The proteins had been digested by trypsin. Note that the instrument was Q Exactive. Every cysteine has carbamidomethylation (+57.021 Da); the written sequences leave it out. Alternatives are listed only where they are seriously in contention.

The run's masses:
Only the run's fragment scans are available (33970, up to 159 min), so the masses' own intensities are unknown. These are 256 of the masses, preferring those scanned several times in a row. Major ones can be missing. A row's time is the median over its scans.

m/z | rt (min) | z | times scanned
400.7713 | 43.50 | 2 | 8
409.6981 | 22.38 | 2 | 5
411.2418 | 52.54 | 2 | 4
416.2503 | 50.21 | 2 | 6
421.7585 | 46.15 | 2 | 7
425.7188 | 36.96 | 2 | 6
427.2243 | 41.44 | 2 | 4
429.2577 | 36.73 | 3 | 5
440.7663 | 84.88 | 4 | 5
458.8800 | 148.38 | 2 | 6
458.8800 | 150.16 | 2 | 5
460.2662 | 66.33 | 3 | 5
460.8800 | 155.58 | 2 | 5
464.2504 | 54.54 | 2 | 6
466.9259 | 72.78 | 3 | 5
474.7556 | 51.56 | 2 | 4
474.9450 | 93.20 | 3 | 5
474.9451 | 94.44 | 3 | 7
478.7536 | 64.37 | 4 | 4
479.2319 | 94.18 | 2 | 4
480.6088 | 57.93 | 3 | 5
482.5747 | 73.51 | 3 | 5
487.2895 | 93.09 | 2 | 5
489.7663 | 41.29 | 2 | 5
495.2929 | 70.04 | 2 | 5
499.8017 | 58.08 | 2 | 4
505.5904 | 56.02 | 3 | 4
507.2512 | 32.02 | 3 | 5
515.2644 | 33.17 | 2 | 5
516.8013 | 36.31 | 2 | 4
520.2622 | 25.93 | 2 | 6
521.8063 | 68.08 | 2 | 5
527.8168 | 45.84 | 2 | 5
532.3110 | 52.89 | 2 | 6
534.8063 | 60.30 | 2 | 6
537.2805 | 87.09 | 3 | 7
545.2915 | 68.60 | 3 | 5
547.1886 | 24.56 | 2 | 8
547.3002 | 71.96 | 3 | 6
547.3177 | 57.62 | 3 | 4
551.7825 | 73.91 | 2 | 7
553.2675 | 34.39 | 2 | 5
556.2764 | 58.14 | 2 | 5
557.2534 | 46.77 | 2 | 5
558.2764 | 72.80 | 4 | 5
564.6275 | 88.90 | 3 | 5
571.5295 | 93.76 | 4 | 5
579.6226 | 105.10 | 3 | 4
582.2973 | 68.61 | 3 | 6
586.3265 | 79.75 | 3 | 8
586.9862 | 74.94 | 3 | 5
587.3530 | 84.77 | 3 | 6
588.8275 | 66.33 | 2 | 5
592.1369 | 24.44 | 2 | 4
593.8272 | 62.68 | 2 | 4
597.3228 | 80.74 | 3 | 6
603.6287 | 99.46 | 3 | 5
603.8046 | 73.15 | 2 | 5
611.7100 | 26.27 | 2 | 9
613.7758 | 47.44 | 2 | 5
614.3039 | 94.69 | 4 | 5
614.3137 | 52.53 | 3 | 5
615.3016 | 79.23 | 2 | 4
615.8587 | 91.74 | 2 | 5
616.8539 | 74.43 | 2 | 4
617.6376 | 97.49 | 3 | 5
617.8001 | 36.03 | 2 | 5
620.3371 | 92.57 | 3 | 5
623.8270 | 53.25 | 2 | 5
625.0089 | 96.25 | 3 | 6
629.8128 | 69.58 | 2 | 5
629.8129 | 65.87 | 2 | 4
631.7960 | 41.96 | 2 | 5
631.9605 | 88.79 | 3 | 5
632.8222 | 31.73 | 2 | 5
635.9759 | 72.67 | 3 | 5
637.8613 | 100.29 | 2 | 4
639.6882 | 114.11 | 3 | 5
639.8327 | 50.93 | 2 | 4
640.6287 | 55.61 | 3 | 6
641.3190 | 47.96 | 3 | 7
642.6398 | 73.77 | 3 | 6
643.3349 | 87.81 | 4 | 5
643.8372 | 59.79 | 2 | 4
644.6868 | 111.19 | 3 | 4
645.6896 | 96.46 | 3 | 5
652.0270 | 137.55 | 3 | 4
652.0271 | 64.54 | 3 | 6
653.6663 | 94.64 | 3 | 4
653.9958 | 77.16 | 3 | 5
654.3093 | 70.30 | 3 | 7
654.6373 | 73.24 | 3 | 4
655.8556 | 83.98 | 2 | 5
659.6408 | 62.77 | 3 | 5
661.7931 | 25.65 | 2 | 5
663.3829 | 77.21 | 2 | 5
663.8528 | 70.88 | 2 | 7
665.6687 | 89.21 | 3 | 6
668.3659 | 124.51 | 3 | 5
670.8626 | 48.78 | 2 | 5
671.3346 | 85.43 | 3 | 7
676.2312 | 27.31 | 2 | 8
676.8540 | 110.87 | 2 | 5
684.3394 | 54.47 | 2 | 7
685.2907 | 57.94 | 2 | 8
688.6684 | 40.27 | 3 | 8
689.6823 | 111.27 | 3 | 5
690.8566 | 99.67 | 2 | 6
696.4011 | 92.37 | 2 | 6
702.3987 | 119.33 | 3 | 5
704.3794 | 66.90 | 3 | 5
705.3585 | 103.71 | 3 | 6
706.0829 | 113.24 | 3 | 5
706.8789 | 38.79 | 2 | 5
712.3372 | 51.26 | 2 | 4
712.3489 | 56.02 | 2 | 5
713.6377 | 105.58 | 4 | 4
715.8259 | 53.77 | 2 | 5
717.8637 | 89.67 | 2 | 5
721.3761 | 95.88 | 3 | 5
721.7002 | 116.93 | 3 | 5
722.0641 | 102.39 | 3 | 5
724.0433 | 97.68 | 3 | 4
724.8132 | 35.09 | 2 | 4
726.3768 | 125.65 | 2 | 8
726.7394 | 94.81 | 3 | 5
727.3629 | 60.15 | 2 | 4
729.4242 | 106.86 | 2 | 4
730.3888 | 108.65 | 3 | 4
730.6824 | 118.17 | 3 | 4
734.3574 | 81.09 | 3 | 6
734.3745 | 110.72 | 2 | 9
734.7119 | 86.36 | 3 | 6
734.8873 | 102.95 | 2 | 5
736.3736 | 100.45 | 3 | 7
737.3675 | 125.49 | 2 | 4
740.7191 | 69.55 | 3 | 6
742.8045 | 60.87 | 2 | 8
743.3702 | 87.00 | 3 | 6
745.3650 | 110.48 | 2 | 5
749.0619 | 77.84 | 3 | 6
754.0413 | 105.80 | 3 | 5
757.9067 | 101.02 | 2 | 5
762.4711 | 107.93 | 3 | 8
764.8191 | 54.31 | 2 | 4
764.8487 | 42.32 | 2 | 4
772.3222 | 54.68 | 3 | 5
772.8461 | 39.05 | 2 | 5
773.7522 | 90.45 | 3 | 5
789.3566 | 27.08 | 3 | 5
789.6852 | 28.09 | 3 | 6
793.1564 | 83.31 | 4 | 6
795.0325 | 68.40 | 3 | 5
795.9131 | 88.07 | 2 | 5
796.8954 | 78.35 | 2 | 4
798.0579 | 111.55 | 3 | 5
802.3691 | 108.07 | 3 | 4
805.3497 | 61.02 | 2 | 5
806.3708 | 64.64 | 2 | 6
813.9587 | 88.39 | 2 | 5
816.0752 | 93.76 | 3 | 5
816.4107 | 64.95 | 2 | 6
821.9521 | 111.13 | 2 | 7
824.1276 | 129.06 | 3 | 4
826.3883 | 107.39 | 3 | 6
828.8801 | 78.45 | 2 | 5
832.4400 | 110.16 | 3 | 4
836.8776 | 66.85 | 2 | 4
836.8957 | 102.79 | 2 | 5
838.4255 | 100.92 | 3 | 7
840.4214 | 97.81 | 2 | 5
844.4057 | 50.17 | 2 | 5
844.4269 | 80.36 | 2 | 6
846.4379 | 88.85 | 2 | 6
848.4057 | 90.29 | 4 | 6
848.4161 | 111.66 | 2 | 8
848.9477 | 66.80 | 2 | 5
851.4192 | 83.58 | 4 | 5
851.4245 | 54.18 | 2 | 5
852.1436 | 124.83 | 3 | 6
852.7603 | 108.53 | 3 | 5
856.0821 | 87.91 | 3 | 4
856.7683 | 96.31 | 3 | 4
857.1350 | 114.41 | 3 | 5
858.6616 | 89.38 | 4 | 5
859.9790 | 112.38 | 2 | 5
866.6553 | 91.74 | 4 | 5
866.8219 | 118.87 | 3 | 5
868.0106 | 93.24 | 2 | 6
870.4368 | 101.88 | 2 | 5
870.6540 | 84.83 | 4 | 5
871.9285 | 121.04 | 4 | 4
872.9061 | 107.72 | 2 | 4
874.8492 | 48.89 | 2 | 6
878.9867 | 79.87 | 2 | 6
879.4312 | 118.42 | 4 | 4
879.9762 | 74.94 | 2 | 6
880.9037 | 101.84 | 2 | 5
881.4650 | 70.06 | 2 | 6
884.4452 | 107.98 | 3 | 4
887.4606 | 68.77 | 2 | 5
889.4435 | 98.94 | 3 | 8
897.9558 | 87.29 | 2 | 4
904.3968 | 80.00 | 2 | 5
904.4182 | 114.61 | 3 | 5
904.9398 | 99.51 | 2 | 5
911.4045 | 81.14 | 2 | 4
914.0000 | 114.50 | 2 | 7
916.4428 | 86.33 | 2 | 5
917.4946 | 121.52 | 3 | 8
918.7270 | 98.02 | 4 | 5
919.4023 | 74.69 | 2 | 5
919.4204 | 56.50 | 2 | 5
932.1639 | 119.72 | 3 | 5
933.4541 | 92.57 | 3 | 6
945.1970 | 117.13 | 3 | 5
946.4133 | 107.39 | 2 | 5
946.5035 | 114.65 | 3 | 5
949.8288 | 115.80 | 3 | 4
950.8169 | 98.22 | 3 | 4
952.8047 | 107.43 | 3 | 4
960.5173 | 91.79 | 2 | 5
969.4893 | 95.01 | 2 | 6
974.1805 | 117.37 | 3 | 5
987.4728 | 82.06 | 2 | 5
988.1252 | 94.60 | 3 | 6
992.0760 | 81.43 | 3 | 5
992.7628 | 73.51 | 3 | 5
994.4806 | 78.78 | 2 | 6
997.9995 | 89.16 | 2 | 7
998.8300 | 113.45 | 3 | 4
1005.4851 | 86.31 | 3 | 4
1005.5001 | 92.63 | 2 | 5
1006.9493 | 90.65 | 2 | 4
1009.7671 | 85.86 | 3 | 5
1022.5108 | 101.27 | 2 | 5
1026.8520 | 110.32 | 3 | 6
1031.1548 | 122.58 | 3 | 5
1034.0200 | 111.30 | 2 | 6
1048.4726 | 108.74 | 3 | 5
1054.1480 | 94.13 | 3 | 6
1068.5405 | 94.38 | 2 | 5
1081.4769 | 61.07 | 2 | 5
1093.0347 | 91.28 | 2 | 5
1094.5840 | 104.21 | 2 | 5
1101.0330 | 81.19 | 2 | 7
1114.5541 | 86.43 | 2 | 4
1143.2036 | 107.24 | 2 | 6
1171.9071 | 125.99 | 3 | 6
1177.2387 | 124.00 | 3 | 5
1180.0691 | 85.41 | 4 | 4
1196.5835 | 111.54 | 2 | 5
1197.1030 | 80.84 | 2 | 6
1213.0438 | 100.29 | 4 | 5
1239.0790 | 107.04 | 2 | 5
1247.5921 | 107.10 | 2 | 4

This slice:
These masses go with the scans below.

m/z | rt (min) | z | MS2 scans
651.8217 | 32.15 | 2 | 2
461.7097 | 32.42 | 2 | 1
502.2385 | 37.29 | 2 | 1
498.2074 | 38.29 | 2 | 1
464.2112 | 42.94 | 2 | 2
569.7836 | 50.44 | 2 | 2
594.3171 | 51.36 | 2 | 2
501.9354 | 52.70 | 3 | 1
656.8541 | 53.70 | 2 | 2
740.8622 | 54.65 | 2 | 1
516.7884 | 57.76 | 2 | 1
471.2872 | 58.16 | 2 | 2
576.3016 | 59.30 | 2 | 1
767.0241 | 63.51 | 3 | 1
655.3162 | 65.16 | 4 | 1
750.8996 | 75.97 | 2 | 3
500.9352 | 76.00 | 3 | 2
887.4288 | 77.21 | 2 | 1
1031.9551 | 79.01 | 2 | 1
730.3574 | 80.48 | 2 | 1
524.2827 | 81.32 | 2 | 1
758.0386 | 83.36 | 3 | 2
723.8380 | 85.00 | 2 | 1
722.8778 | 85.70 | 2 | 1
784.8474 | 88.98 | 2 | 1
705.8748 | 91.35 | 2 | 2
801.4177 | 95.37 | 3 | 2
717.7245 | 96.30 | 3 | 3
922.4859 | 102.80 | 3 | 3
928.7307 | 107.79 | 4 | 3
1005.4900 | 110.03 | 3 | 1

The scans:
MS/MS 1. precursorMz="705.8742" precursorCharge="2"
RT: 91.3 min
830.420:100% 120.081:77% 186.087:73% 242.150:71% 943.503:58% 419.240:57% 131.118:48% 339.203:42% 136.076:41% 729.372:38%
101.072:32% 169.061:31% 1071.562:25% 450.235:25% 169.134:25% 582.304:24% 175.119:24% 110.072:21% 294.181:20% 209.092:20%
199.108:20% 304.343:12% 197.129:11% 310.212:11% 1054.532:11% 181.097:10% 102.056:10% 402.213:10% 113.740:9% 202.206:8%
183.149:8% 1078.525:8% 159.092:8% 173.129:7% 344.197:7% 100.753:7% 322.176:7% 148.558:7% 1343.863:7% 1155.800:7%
Leading candidate: EPLQITFYPFR, high, 99%
Peak assignments: y6+ (830.420), immonium F (120.081), int LQ (242.150), y7+ (943.503), y3+ (419.240), int PLQ (339.203), immonium Y (136.076), y5+ (729.372), immonium Q (101.072), y8+ (1071.562), b4-H2O+ (450.235), y4+ (582.304), y1+ (175.119), b2-H2O+ (209.092), a2+ (199.108), y8-NH3+ (1054.532), a1+ (102.056), y3-NH3+ (402.213), b3-H2O+ (322.176)

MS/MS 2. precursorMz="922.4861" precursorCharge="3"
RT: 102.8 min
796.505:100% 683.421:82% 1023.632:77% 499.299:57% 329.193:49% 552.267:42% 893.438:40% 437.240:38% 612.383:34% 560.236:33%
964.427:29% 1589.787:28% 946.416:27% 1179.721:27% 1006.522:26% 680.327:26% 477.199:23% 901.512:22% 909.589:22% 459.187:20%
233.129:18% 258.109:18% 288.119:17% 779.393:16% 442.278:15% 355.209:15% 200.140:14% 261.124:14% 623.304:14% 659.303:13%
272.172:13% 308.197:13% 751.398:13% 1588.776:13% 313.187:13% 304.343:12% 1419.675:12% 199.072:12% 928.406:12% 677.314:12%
Leading candidate: no confident match

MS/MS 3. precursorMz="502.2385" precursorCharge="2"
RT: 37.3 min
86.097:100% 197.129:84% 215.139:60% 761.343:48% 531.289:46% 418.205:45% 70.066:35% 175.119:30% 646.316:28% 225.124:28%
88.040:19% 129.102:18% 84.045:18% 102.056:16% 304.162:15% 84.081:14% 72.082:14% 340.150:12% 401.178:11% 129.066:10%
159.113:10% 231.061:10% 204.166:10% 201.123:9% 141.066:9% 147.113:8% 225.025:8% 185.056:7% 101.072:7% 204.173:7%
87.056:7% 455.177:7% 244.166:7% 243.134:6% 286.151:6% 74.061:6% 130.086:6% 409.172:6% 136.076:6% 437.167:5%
Leading candidate: ELDDLNER, high, 99%
Peak assignments: immonium L/I (86.097), a2+ (215.139), y6+ (761.343), y4+ (531.289), y3+ (418.205), y1+ (175.119), y5+ (646.316), b2-H2O+ (225.124), immonium D (88.040), immonium E-H2O (84.045), a1+ (102.056), y2+ (304.162), b3-H2O+ (340.150), y3-NH3+ (401.178), int DD (231.061), immonium N (87.056), b4-H2O+ (455.177), b2+ (243.134), y2-H2O+ (286.151)

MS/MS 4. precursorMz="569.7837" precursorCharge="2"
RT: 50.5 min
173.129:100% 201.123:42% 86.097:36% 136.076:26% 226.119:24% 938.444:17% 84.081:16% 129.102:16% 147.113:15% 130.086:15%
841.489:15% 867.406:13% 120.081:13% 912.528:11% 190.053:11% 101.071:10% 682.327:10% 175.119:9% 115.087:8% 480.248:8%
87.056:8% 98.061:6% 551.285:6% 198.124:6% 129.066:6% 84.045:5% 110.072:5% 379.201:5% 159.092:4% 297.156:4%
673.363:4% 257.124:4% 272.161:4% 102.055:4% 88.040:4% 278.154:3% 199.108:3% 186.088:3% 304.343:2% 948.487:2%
Leading candidate: SLAGQMATTMK, high, 99%
Peak assignments: a2+ (173.129), b2+ (201.123), immonium L/I (86.097), y9+ (938.444), immonium K-NH3 (84.081), y1-H2O+ (129.102), y1+ (147.113), y1-NH3+ (130.086), y8+ (867.406), immonium Q (101.071), y6+ (682.327), y4+ (480.248), y5+ (551.285), int AG (129.066), immonium Q-NH3 (84.045), y3+ (379.201), int AGQ (257.124), b3+ (272.161), y2+ (278.154), int GQ (186.088)

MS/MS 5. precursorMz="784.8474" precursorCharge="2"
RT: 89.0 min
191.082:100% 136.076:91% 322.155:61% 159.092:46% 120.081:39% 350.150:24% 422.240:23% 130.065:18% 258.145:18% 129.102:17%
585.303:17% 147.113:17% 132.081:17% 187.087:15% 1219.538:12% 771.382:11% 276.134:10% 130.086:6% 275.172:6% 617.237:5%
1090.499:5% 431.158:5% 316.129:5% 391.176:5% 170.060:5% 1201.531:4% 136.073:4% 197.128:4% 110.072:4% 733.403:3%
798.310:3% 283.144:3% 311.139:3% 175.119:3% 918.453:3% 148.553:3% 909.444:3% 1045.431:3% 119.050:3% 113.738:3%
Leading candidate: YWEDGFWYFQK, high, 98%
Peak assignments: immonium Y (136.076), a2+ (322.155), immonium W (159.092), immonium F (120.081), b2+ (350.150), y3+ (422.240), y2-NH3+ (258.145), y1-H2O+ (129.102), y4+ (585.303), y1+ (147.113), y9+ (1219.538), y5+ (771.382), int FQ (276.134), y1-NH3+ (130.086), y2+ (275.172), y8+ (1090.499), int WED (431.158), int WE (316.129), int GFW (391.176), y9-H2O+ (1201.531), b6+ (798.310), int YF-CO (283.144), int YF (311.139), y6+ (918.453)

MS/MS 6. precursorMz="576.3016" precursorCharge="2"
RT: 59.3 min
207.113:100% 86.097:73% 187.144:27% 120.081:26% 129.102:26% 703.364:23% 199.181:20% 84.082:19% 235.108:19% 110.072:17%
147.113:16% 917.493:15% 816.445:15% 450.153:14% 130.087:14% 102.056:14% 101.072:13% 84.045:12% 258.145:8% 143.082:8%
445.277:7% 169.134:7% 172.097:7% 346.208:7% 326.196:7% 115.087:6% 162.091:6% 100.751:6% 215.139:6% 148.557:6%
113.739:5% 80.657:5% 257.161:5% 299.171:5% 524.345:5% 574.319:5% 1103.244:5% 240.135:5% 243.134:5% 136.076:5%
Leading candidate: SFTLEEVAQK, high, 99%
Peak assignments: a2+ (207.113), immonium L/I (86.097), int TL-CO (187.144), immonium F (120.081), y1-H2O+ (129.102), y6+ (703.364), immonium K-NH3 (84.082), b2+ (235.108), y1+ (147.113), y8+ (917.493), y7+ (816.445), y1-NH3+ (130.087), immonium E (102.056), immonium Q (101.072), immonium E-H2O (84.045), y2-NH3+ (258.145), y4+ (445.277), y3+ (346.208), int TL (215.139), y2-H2O+ (257.161), int VAQ (299.171), y5+ (574.319), int LE (243.134)

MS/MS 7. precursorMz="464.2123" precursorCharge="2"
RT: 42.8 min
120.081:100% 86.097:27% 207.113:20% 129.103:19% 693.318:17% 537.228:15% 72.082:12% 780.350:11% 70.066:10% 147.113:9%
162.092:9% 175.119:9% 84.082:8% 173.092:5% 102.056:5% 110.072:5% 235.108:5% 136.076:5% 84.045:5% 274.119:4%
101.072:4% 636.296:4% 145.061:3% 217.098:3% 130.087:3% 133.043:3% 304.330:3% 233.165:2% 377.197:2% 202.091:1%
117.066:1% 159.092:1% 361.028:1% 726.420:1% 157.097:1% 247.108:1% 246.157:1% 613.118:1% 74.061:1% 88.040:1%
Leading candidate: FSGVCMAR, high, 99%
Peak assignments: immonium F (120.081), a2+ (207.113), int GV-CO (129.103), y6+ (693.318), y4+ (537.228), immonium V (72.082), y7+ (780.350), y1+ (175.119), b2+ (235.108), b3-H2O+ (274.119), y5+ (636.296), int SG (145.061), b2-H2O+ (217.098), immonium C(cam) (133.043), y3+ (377.197), int SG-CO (117.066), int GV (157.097), y2+ (246.157)

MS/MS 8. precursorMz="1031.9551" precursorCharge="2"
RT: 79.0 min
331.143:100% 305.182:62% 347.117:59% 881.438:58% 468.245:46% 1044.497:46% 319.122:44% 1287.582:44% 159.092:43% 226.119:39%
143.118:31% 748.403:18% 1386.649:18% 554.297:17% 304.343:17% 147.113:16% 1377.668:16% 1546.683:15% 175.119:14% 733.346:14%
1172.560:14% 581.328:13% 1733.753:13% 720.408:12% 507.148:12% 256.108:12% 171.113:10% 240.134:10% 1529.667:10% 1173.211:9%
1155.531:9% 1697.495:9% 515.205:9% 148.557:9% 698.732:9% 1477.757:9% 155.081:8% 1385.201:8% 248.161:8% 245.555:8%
Leading candidate: GICWCVDQYGNELYGTK, high, 99%
Peak assignments: b3+ (331.143), y3+ (305.182), int CW (347.117), y8+ (881.438), y4+ (468.245), y9+ (1044.497), int CW-CO (319.122), y11+ (1287.582), immonium W (159.092), a2+ (143.118), y12+ (1386.649), y1+ (147.113), y13+ (1546.683), y10+ (1172.560), y5+ (581.328), int CWC (507.148), b2+ (171.113), y13-NH3+ (1529.667), y10-NH3+ (1155.531), y2+ (248.161)

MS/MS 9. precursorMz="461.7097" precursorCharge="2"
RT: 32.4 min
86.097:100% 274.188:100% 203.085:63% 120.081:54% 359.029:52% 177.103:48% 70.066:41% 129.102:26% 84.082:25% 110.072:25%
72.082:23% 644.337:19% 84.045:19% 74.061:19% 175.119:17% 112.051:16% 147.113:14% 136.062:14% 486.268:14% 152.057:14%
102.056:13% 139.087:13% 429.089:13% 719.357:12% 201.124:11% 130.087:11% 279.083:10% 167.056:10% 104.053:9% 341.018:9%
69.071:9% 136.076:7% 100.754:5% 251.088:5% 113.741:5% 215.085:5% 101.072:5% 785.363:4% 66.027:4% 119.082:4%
Leading candidate: M(ox)MGTPDVR, medium, 65%; MM(ox)GTPDVR, very low, 35%
Same sequence; the site is what is uncertain.
Peak assignments for the leading candidate: y2+ (274.188), immonium P (70.066), immonium V (72.082), y6+ (644.337), immonium T (74.061), y1+ (175.119), y4+ (486.268), b2+ (279.083), immonium M (104.053), a2+ (251.088), b2-CH4SO+ (215.085)

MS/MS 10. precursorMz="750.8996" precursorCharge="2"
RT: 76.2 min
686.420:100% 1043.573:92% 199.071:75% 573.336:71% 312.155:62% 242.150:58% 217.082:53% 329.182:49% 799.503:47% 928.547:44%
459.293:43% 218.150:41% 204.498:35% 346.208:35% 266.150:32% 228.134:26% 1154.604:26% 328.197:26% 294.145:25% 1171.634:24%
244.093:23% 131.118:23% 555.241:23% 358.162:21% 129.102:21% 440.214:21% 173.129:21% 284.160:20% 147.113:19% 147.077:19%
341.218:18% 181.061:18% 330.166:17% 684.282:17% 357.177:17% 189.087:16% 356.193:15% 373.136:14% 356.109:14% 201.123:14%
Leading candidate: ESLQDEIINLQAK, high, 99%
Peak assignments: y6+ (686.420), y9+ (1043.573), b2-H2O+ (199.071), y5+ (573.336), b3-H2O+ (312.155), int LQ (242.150), b2+ (217.082), y3-NH3+ (329.182), y7+ (799.503), y8+ (928.547), y4+ (459.293), y2+ (218.150), y3+ (346.208), int IN (228.134), y10-NH3+ (1154.604), y3-H2O+ (328.197), y10+ (1171.634), int QD (244.093), b5-H2O+ (555.241), int DEI (358.162), y1-H2O+ (129.102), b4-H2O+ (440.214), y1+ (147.113), int IIN (341.218), b3+ (330.166), b6-H2O+ (684.282), int LQD (357.177), a2+ (189.087), int NLQ (356.193), int QDE (373.136), y2-NH3+ (201.123)

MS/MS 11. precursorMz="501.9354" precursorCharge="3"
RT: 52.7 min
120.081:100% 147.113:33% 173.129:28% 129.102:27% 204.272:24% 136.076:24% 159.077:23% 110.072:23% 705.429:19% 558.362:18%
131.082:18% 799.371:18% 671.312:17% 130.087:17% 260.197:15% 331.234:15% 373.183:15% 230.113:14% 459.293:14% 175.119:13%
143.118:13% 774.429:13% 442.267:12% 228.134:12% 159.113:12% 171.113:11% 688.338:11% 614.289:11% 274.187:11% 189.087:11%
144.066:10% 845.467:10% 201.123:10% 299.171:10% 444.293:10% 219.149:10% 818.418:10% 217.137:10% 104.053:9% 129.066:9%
Leading candidate: DTRPSGGQFVQALK, high, 99%
Peak assignments: immonium F (120.081), y1+ (147.113), y1-H2O+ (129.102), y6+ (705.429), y5+ (558.362), b8+ (799.371), b7+ (671.312), y1-NH3+ (130.087), y2+ (260.197), y3+ (331.234), b3+ (373.183), y4+ (459.293), y4-NH3+ (442.267), int VQ (228.134), b6+ (614.289), a2+ (189.087), int VQA (299.171)

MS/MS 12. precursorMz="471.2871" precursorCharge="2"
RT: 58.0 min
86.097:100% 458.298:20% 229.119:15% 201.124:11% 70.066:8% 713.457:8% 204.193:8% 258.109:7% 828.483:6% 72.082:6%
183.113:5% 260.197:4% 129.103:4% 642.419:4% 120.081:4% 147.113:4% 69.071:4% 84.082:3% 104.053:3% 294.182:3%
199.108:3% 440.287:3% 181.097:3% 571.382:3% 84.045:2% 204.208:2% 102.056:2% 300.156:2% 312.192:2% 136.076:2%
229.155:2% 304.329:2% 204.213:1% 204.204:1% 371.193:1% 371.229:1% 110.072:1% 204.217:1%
Leading candidate: IDAALPTIK, high, 99%
Peak assignments: immonium L/I (86.097), y4+ (458.298), b2+ (229.119), a2+ (201.124), immonium P (70.066), y7+ (713.457), int DAA (258.109), y8+ (828.483), y2+ (260.197), y1-H2O+ (129.103), y6+ (642.419), y1+ (147.113), immonium K-NH3 (84.082), int LPT-H2O (294.182), int PT (199.108), y4-H2O+ (440.287), int PT-H2O (181.097), y5+ (571.382), b3+ (300.156), int LPT (312.192), b4+ (371.193)

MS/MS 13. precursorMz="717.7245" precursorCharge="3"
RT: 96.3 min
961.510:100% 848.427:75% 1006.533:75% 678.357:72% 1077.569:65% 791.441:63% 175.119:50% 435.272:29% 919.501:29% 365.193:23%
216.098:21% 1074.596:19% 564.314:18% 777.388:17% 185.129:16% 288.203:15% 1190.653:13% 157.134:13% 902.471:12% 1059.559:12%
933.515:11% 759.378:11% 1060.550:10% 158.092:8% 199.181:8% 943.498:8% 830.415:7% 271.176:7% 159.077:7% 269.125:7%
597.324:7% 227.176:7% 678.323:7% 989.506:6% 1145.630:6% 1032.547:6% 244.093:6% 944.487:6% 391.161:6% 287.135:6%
Leading candidate: LNHPESVALIASQLNEFIR, high, 99%
Peak assignments: b9+ (961.510), b8+ (848.427), y8+ (1006.533), y5+ (678.357), y9+ (1077.569), y6+ (791.441), y1+ (175.119), y3+ (435.272), y7+ (919.501), b3+ (365.193), int SQ (216.098), b10+ (1074.596), y4+ (564.314), b7+ (777.388), int AL (185.129), y2+ (288.203), y10+ (1190.653), int AL-CO (157.134), y7-NH3+ (902.471), y9-H2O+ (1059.559), a9+ (933.515), b7-H2O+ (759.378), y9-NH3+ (1060.550), y1-NH3+ (158.092), int LI-CO (199.181), b9-H2O+ (943.498), b8-H2O+ (830.415), y2-NH3+ (271.176), int AS (159.077), int ASQ-H2O (269.125), int PESVAL (597.324), int LI (227.176), b6+ (678.323), y8-NH3+ (989.506), b11+ (1145.630), int NE (244.093), b9-NH3+ (944.487), int NEF (391.161), int ASQ (287.135)

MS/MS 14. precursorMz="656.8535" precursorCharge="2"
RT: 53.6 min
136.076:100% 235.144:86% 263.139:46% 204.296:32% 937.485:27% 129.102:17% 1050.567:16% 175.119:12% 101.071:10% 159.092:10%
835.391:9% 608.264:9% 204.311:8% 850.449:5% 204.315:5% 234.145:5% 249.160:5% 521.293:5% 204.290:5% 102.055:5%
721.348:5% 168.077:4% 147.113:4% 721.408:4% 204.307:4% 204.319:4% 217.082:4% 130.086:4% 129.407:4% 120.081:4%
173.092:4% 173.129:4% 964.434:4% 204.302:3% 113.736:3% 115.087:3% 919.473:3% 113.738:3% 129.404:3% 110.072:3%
Leading candidate: VYLSETVTSVSK, high, 99%
Peak assignments: immonium Y (136.076), a2+ (235.144), b2+ (263.139), y9+ (937.485), y1-H2O+ (129.102), y10+ (1050.567), y8+ (850.449), y2+ (234.145), y5+ (521.293), immonium E (102.055), y1+ (147.113), y7+ (721.408), int SE (217.082), y1-NH3+ (130.086), y9-H2O+ (919.473)

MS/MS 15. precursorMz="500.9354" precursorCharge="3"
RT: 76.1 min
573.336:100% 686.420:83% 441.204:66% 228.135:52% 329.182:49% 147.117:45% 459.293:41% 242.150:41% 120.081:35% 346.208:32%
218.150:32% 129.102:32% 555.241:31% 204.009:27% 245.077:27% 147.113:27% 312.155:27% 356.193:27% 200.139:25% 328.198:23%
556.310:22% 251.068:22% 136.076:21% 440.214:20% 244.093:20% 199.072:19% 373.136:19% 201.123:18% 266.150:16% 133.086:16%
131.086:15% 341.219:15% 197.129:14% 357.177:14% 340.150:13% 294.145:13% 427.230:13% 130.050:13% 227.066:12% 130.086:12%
Same neutral mass as scan 10, at another charge and at about the same time. Recurring here: scan 10's y1+, y2+, y3+, y4+, y5+ and y6+.
Leading candidate: ESLQDEIINLQAK, high, 99%
Peak assignments: y5+ (573.336), y6+ (686.420), int IN (228.135), y3-NH3+ (329.182), y4+ (459.293), int LQ (242.150), y3+ (346.208), y2+ (218.150), y1-H2O+ (129.102), b5-H2O+ (555.241), int DE (245.077), y1+ (147.113), b3-H2O+ (312.155), int NLQ (356.193), y2-H2O+ (200.139), y3-H2O+ (328.198), y5-NH3+ (556.310), b4-H2O+ (440.214), int QD (244.093), b2-H2O+ (199.072), int QDE (373.136), y2-NH3+ (201.123), int IIN (341.219), int LQD (357.177), int NLQA (427.230), int DE-H2O (227.066), y1-NH3+ (130.086)

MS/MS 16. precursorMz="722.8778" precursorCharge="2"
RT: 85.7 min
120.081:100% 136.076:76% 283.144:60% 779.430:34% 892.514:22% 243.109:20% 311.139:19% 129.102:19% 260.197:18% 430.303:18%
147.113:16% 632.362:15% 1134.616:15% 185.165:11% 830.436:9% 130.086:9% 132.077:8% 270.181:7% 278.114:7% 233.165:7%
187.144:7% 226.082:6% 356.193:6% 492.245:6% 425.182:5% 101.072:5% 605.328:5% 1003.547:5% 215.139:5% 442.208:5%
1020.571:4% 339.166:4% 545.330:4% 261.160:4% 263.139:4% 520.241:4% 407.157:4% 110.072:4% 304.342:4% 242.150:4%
Leading candidate: FYNQLFSDGILK, high, 99%
Peak assignments: immonium F (120.081), immonium Y (136.076), a2+ (283.144), y7+ (779.430), y8+ (892.514), int NQ (243.109), b2+ (311.139), y1-H2O+ (129.102), y2+ (260.197), y4+ (430.303), y1+ (147.113), y6+ (632.362), y10+ (1134.616), y1-NH3+ (130.086), int YN (278.114), int LF-CO (233.165), int NQL (356.193), b3+ (425.182), immonium Q (101.072), y9-NH3+ (1003.547), y9+ (1020.571), y5+ (545.330), int LF (261.160), int FSDG (407.157), int QL (242.150)

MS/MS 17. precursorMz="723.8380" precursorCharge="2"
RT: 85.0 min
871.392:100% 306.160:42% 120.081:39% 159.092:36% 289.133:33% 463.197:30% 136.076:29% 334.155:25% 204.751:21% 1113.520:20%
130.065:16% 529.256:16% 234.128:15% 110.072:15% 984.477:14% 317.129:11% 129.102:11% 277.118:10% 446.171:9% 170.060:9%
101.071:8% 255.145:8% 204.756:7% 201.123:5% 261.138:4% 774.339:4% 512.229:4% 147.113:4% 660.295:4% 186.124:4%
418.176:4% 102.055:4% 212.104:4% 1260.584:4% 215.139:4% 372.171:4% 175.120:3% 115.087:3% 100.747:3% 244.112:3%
Leading candidate: WFELPNMPCPR, high, 99%
Peak assignments: y7+ (871.392), a2+ (306.160), immonium F (120.081), immonium W (159.092), b3+ (463.197), b2+ (334.155), y9+ (1113.520), y4+ (529.256), y8+ (984.477), int FE (277.118), y2-NH3+ (255.145), y6+ (774.339), y4-NH3+ (512.229), y5+ (660.295), immonium E (102.055), int PN (212.104), y10+ (1260.584), y1+ (175.120)

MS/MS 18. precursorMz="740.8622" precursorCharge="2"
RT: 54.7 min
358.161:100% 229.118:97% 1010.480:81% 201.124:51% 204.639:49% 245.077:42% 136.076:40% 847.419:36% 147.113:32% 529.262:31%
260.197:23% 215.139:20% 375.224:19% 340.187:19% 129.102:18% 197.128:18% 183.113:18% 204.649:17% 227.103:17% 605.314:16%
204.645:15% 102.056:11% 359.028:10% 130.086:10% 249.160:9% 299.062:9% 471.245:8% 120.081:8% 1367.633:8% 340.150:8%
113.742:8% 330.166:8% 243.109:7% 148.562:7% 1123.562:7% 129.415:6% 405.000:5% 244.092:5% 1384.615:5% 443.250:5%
Leading candidate: IDEIYNQTEDLK, high, 99%
Peak assignments: b3+ (358.161), b2+ (229.118), y8+ (1010.480), a2+ (201.124), int DE (245.077), immonium Y (136.076), y7+ (847.419), y1+ (147.113), y2+ (260.197), y3+ (375.224), y1-H2O+ (129.102), y5+ (605.314), immonium E (102.056), y1-NH3+ (130.086), b4+ (471.245), y11+ (1367.633), b3-H2O+ (340.150), a3+ (330.166), int NQ (243.109), y9+ (1123.562), a4+ (443.250)

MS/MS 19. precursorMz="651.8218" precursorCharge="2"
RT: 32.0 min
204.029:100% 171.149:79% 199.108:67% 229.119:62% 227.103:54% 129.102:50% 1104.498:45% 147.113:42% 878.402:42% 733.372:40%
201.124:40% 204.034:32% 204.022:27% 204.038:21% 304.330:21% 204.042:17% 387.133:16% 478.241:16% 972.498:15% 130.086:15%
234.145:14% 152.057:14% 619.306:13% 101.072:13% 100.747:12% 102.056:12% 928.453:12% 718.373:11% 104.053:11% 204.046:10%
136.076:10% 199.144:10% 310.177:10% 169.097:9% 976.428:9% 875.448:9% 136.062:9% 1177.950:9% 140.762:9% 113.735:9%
Leading candidate: VVPECVQEQSK, high, 99%
Peak assignments: a2+ (171.149), y1-H2O+ (129.102), y9+ (1104.498), y1+ (147.113), y7+ (878.402), int PEC (387.133), y1-NH3+ (130.086), y2+ (234.145), y5+ (619.306), immonium Q (101.072), immonium E (102.056), y6+ (718.373), b2+ (199.144)

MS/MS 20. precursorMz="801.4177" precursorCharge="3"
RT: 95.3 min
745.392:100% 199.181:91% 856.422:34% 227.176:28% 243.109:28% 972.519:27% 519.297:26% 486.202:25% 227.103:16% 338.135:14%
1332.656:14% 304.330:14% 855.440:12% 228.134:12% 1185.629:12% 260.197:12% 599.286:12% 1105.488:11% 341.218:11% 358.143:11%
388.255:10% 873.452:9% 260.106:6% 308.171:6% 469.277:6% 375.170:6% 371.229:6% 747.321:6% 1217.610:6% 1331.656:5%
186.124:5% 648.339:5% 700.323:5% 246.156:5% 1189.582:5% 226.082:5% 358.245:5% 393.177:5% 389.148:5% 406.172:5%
Leading candidate: LLNQYFGHLMNVVQPEMQLK, high, 99%
Peak assignments: y6+ (745.392), a2+ (199.181), y7-NH3+ (856.422), b2+ (227.176), int NQ (243.109), y8+ (972.519), y4+ (519.297), int QPEM (486.202), int PE (227.103), y7-H2O+ (855.440), int LN (228.134), y10+ (1185.629), y2+ (260.197), int PEMQL (599.286), b3+ (341.218), int PEM (358.143), y3+ (388.255), y7+ (873.452), int MQ (260.106), int GHL (308.171), b4+ (469.277), y3-NH3+ (371.229), b10+ (1217.610), b11+ (1331.656), y5+ (648.339), int EMQ (389.148), int NQY (406.172)

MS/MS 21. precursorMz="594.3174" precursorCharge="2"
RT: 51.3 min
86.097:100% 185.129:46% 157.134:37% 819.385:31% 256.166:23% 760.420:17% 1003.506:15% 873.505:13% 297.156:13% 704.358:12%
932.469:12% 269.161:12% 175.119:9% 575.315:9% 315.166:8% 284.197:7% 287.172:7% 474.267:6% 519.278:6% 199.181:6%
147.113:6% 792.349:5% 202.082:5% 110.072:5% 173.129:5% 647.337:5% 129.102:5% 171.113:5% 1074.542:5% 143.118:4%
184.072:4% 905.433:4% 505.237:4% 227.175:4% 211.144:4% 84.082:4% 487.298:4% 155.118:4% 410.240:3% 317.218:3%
Leading candidate: LAAIDETGIER, high, 99%
Peak assignments: immonium L/I (86.097), b2+ (185.129), a2+ (157.134), y7+ (819.385), b3+ (256.166), y9+ (1003.506), y6+ (704.358), y8+ (932.469), y1+ (175.119), y5+ (575.315), y4+ (474.267), int GI (171.113), y10+ (1074.542), int GI-CO (143.118)

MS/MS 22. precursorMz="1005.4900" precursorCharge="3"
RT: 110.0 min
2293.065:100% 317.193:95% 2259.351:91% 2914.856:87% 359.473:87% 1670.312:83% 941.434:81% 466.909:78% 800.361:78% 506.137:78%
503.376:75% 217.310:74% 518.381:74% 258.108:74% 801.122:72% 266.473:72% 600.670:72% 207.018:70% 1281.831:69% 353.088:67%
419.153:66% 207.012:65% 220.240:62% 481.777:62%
Leading candidate: unidentified

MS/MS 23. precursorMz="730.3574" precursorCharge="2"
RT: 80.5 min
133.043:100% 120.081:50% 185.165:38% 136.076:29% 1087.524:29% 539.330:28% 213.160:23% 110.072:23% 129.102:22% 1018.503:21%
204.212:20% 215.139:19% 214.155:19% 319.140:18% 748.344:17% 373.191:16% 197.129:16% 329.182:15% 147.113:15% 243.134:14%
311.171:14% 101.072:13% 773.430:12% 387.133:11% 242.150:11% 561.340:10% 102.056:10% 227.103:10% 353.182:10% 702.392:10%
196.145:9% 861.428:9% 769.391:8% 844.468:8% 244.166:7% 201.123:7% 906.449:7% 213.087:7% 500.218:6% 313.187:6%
Leading candidate: VLCPELGMLQHY, high, 99%
Peak assignments: immonium C(cam) (133.043), a2+ (185.165), immonium Y (136.076), y9+ (1087.524), b2+ (213.160), immonium H (110.072), y2+ (319.140), y6+ (748.344), b3+ (373.191), immonium Q (101.072), int CPE (387.133), immonium E (102.056), y7+ (861.428), b7+ (769.391), int LCPE (500.218)

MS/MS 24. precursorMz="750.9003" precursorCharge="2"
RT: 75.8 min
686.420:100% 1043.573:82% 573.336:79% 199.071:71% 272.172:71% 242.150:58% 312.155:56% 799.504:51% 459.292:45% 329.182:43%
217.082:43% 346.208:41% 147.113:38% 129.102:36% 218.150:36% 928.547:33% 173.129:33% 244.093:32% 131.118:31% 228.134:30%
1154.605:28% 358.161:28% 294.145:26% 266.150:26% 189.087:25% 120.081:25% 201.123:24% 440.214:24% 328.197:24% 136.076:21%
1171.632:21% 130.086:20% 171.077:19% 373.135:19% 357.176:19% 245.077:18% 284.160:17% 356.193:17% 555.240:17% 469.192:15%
Same precursor as scan 10 and at about the same time. Shared peaks include that scan's y3+, y4+, y5+, y6+, y7+, y8+, y9+ and y10+.
Leading candidate: ESLQDEIINLQAK, high, 99%
Peak assignments: y6+ (686.420), y9+ (1043.573), y5+ (573.336), b2-H2O+ (199.071), int LQ (242.150), b3-H2O+ (312.155), y7+ (799.504), y4+ (459.292), y3-NH3+ (329.182), b2+ (217.082), y3+ (346.208), y1+ (147.113), y1-H2O+ (129.102), y2+ (218.150), y8+ (928.547), int QD (244.093), int IN (228.134), y10-NH3+ (1154.605), int DEI (358.161), a2+ (189.087), y2-NH3+ (201.123), b4-H2O+ (440.214), y3-H2O+ (328.197), y10+ (1171.632), y1-NH3+ (130.086), int QDE (373.135), int LQD (357.176), int DE (245.077), int NLQ (356.193), b5-H2O+ (555.240)

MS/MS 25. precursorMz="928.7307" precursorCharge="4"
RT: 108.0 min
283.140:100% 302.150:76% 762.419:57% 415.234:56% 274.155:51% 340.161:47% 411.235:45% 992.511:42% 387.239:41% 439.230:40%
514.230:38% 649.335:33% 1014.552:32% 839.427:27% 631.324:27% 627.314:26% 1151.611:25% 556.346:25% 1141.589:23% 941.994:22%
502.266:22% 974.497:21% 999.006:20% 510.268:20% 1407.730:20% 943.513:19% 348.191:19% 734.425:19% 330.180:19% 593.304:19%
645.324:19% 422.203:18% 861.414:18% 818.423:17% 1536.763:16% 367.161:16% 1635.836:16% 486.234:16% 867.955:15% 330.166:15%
Leading candidate: ETPGFISFLPGQGVATLDFVVEGAQHACARPQLAK, fairly high, 90%
Peak assignments: int PGQ (283.140), int PGF (302.150), int PGFI (415.234), int PGQG (340.161), b9+ (992.511), int PGQGV (439.230), b5-H2O+ (514.230), int PGFISF (649.335), y9+ (1014.552), b6-H2O+ (627.314), y10+ (1151.611), y5+ (556.346), y21++ (1141.589), int PGFIS (502.266), b9-H2O+ (974.497), y18++ (999.006), int PGQGVA (510.268), y13+ (1407.730), y8+ (943.513), int FIS (348.191), int FIS-H2O (330.180), b6+ (645.324), b8-H2O+ (861.414), y15++ (818.423), y14+ (1536.763), b4-H2O+ (367.161), y15+ (1635.836), y16++ (867.955), int TLD (330.166)

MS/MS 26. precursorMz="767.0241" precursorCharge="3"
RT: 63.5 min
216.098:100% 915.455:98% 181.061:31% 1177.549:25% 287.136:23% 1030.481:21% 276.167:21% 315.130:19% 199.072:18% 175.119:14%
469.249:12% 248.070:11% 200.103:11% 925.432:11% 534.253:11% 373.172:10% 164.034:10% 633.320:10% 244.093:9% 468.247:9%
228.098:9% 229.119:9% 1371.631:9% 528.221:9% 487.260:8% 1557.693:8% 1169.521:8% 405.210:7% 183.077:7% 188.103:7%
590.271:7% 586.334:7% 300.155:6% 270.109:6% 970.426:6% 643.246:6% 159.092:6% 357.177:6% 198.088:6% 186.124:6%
Leading candidate: SQAQDLVDAGHFDPNAVEETR, high, 99%
Peak assignments: b2+ (216.098), y8+ (915.455), y10+ (1177.549), b3+ (287.136), y9+ (1030.481), y2+ (276.167), int AQD (315.130), b2-NH3+ (199.072), y1+ (175.119), int QA (200.103), y4+ (534.253), y5+ (633.320), int QD (244.093), int DL (229.119), y12+ (1371.631), y14+ (1557.693), y3+ (405.210), a2+ (188.103), int AVE (300.155), b3-NH3+ (270.109), int QDL (357.177), b2-H2O+ (198.088)

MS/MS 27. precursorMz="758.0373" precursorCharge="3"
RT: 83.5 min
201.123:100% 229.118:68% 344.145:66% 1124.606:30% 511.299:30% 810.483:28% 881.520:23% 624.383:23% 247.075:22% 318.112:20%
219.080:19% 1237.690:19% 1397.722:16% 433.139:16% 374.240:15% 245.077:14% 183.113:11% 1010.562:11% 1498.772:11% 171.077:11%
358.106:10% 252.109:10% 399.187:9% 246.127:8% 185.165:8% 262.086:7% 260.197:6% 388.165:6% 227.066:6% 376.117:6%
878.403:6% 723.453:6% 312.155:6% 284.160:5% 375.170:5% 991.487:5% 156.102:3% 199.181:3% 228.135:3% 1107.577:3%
Leading candidate: VEDMADLTCLNEASVLHNLK, high, 99%
Peak assignments: a2+ (201.123), b2+ (229.118), b3+ (344.145), y10+ (1124.606), y4+ (511.299), y7+ (810.483), y8+ (881.520), y5+ (624.383), int DM (247.075), int DMA (318.112), int DM-CO (219.080), y11+ (1237.690), y12+ (1397.722), int DMAD (433.139), y3+ (374.240), int ED (245.077), y9+ (1010.562), y13+ (1498.772), int EDM-H2O (358.106), int HN (252.109), int TC (262.086), y2+ (260.197), int CLN (388.165), int ED-H2O (227.066), int EDM (376.117), y6+ (723.453), int LTC (375.170), int LN (228.135), y10-NH3+ (1107.577)

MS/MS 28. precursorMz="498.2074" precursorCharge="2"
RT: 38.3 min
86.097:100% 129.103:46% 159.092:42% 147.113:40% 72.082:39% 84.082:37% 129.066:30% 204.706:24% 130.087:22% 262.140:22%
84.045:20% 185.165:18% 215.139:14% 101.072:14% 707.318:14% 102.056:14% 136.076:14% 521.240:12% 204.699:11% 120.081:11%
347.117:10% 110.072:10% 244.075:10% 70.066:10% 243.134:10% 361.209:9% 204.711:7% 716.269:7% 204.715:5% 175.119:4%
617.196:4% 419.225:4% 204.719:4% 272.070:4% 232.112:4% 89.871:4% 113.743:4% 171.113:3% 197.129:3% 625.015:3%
Leading candidate: QCWCVDK, fairly high, 95%
Peak assignments: y1-H2O+ (129.103), immonium W (159.092), y1+ (147.113), immonium V (72.082), immonium K-NH3 (84.082), y1-NH3+ (130.087), y2+ (262.140), immonium Q-NH3 (84.045), a1+ (101.072), y5+ (707.318), y4+ (521.240), y3+ (361.209), b5-H2O+ (716.269), b4-H2O+ (617.196), b2-NH3+ (272.070)

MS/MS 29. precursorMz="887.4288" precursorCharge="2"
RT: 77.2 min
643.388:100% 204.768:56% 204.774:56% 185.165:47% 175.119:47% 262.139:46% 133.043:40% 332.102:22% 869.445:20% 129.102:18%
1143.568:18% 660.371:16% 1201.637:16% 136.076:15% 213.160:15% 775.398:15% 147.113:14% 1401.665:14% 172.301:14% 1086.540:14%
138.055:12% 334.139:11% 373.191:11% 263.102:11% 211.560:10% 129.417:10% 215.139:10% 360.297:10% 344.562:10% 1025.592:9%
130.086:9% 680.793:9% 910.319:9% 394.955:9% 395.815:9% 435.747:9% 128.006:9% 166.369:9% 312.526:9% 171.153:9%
Leading candidate: VLCGNSGPDVDWLVDK, high, 99%
Peak assignments: a2+ (185.165), y2+ (262.139), immonium C(cam) (133.043), int CGN (332.102), y1-H2O+ (129.102), y10+ (1143.568), y5+ (660.371), b2+ (213.160), y6+ (775.398), y1+ (147.113), y13+ (1401.665), y9+ (1086.540), b3+ (373.191), y1-NH3+ (130.086)

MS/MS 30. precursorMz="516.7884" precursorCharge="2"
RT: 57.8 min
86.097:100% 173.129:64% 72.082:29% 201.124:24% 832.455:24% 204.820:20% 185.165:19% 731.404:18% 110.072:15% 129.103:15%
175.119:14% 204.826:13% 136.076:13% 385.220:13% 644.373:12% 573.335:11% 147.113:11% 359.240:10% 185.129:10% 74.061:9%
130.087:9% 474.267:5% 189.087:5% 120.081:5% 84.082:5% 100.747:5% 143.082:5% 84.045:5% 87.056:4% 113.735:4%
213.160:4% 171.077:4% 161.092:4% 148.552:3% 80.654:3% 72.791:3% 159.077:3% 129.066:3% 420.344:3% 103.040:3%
Leading candidate: SLTSAVDAIR, high, 99%
Peak assignments: immonium L/I (86.097), a2+ (173.129), immonium V (72.082), b2+ (201.124), y8+ (832.455), y7+ (731.404), y1+ (175.119), y6+ (644.373), y5+ (573.335), y3+ (359.240), int AI (185.129), immonium T (74.061), y4+ (474.267), int TS (189.087), int TS-H2O (171.077), int TS-CO (161.092), int SA (159.077)

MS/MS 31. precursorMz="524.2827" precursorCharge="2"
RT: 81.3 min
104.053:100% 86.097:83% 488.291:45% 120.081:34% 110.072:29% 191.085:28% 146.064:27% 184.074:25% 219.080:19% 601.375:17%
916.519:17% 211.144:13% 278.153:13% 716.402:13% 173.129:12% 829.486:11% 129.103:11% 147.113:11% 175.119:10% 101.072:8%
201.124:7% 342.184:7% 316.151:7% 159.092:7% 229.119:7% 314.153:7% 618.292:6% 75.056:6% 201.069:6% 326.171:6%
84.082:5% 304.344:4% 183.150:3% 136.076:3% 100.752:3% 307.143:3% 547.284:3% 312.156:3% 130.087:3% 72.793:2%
Leading candidate: MSLDLPIMK, high, 99%
Peak assignments: immonium M (104.053), immonium L/I (86.097), y4+ (488.291), a2+ (191.085), b2+ (219.080), y5+ (601.375), y8+ (916.519), int LP (211.144), y2+ (278.153), y6+ (716.402), int SL-CO (173.129), y7+ (829.486), y1-H2O+ (129.103), y1+ (147.113), int SL (201.124), int PIM (342.184), int SLD (316.151), int LD (229.119), b3-H2O+ (314.153), b2-H2O+ (201.069), int DLP (326.171), immonium K-NH3 (84.082), int LP-CO (183.150), y1-NH3+ (130.087)

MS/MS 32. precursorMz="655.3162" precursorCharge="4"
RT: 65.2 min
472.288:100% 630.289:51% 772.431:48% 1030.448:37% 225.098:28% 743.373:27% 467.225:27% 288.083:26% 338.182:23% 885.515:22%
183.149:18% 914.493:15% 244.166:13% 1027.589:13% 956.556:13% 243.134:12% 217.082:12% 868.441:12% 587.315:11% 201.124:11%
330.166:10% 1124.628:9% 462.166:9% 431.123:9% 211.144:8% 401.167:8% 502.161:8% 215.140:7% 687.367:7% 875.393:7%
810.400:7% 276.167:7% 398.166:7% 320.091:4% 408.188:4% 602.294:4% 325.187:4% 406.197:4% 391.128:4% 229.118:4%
Leading candidate: SHLEYIGDDLEGDM(ox)AAIGKDPVTR, high, 99%
Peak assignments: y4+ (472.288), b5+ (630.289), y7+ (772.431), b9+ (1030.448), b2+ (225.098), b6+ (743.373), b4+ (467.225), int GDD (288.083), b3+ (338.182), y8+ (885.515), y10+ (1027.589), y9+ (956.556), int LE (243.134), y5+ (587.315), int VT (201.124), int IGDD (401.167), int LE-CO (215.140), y2+ (276.167), int GDM(ox) (320.091), a5+ (602.294), int LEY (406.197), int GDM(ox)A (391.128), int DL (229.118)

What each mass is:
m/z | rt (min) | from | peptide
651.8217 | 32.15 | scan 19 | VVPECVQEQSK
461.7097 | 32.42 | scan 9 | M(ox)MGTPDVR (site uncertain)
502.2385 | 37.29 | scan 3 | ELDDLNER
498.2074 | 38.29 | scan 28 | QCWCVDK
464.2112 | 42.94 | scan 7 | FSGVCMAR
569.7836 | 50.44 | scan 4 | SLAGQMATTMK
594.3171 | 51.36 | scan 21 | LAAIDETGIER
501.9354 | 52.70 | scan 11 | DTRPSGGQFVQALK
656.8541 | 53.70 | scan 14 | VYLSETVTSVSK
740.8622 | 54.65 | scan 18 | IDEIYNQTEDLK
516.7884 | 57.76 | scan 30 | SLTSAVDAIR
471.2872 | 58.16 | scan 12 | IDAALPTIK
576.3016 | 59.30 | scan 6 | SFTLEEVAQK
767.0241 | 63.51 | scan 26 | SQAQDLVDAGHFDPNAVEETR
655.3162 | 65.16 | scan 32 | SHLEYIGDDLEGDM(ox)AAIGKDPVTR
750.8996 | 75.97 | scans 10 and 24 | ESLQDEIINLQAK
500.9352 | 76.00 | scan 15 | ESLQDEIINLQAK
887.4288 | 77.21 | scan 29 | VLCGNSGPDVDWLVDK
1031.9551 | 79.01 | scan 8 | GICWCVDQYGNELYGTK
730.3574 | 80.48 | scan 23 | VLCPELGMLQHY
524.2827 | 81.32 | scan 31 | MSLDLPIMK
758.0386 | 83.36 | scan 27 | VEDMADLTCLNEASVLHNLK
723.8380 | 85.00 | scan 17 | WFELPNMPCPR
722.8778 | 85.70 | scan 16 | FYNQLFSDGILK
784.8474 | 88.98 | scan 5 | YWEDGFWYFQK
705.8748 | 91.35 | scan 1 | EPLQITFYPFR
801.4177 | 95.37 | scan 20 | LLNQYFGHLMNVVQPEMQLK
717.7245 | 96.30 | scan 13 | LNHPESVALIASQLNEFIR
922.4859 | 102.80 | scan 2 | unknown
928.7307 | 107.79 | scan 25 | ETPGFISFLPGQGVATLDFVVEGAQHACARPQLAK
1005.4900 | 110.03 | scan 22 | unknown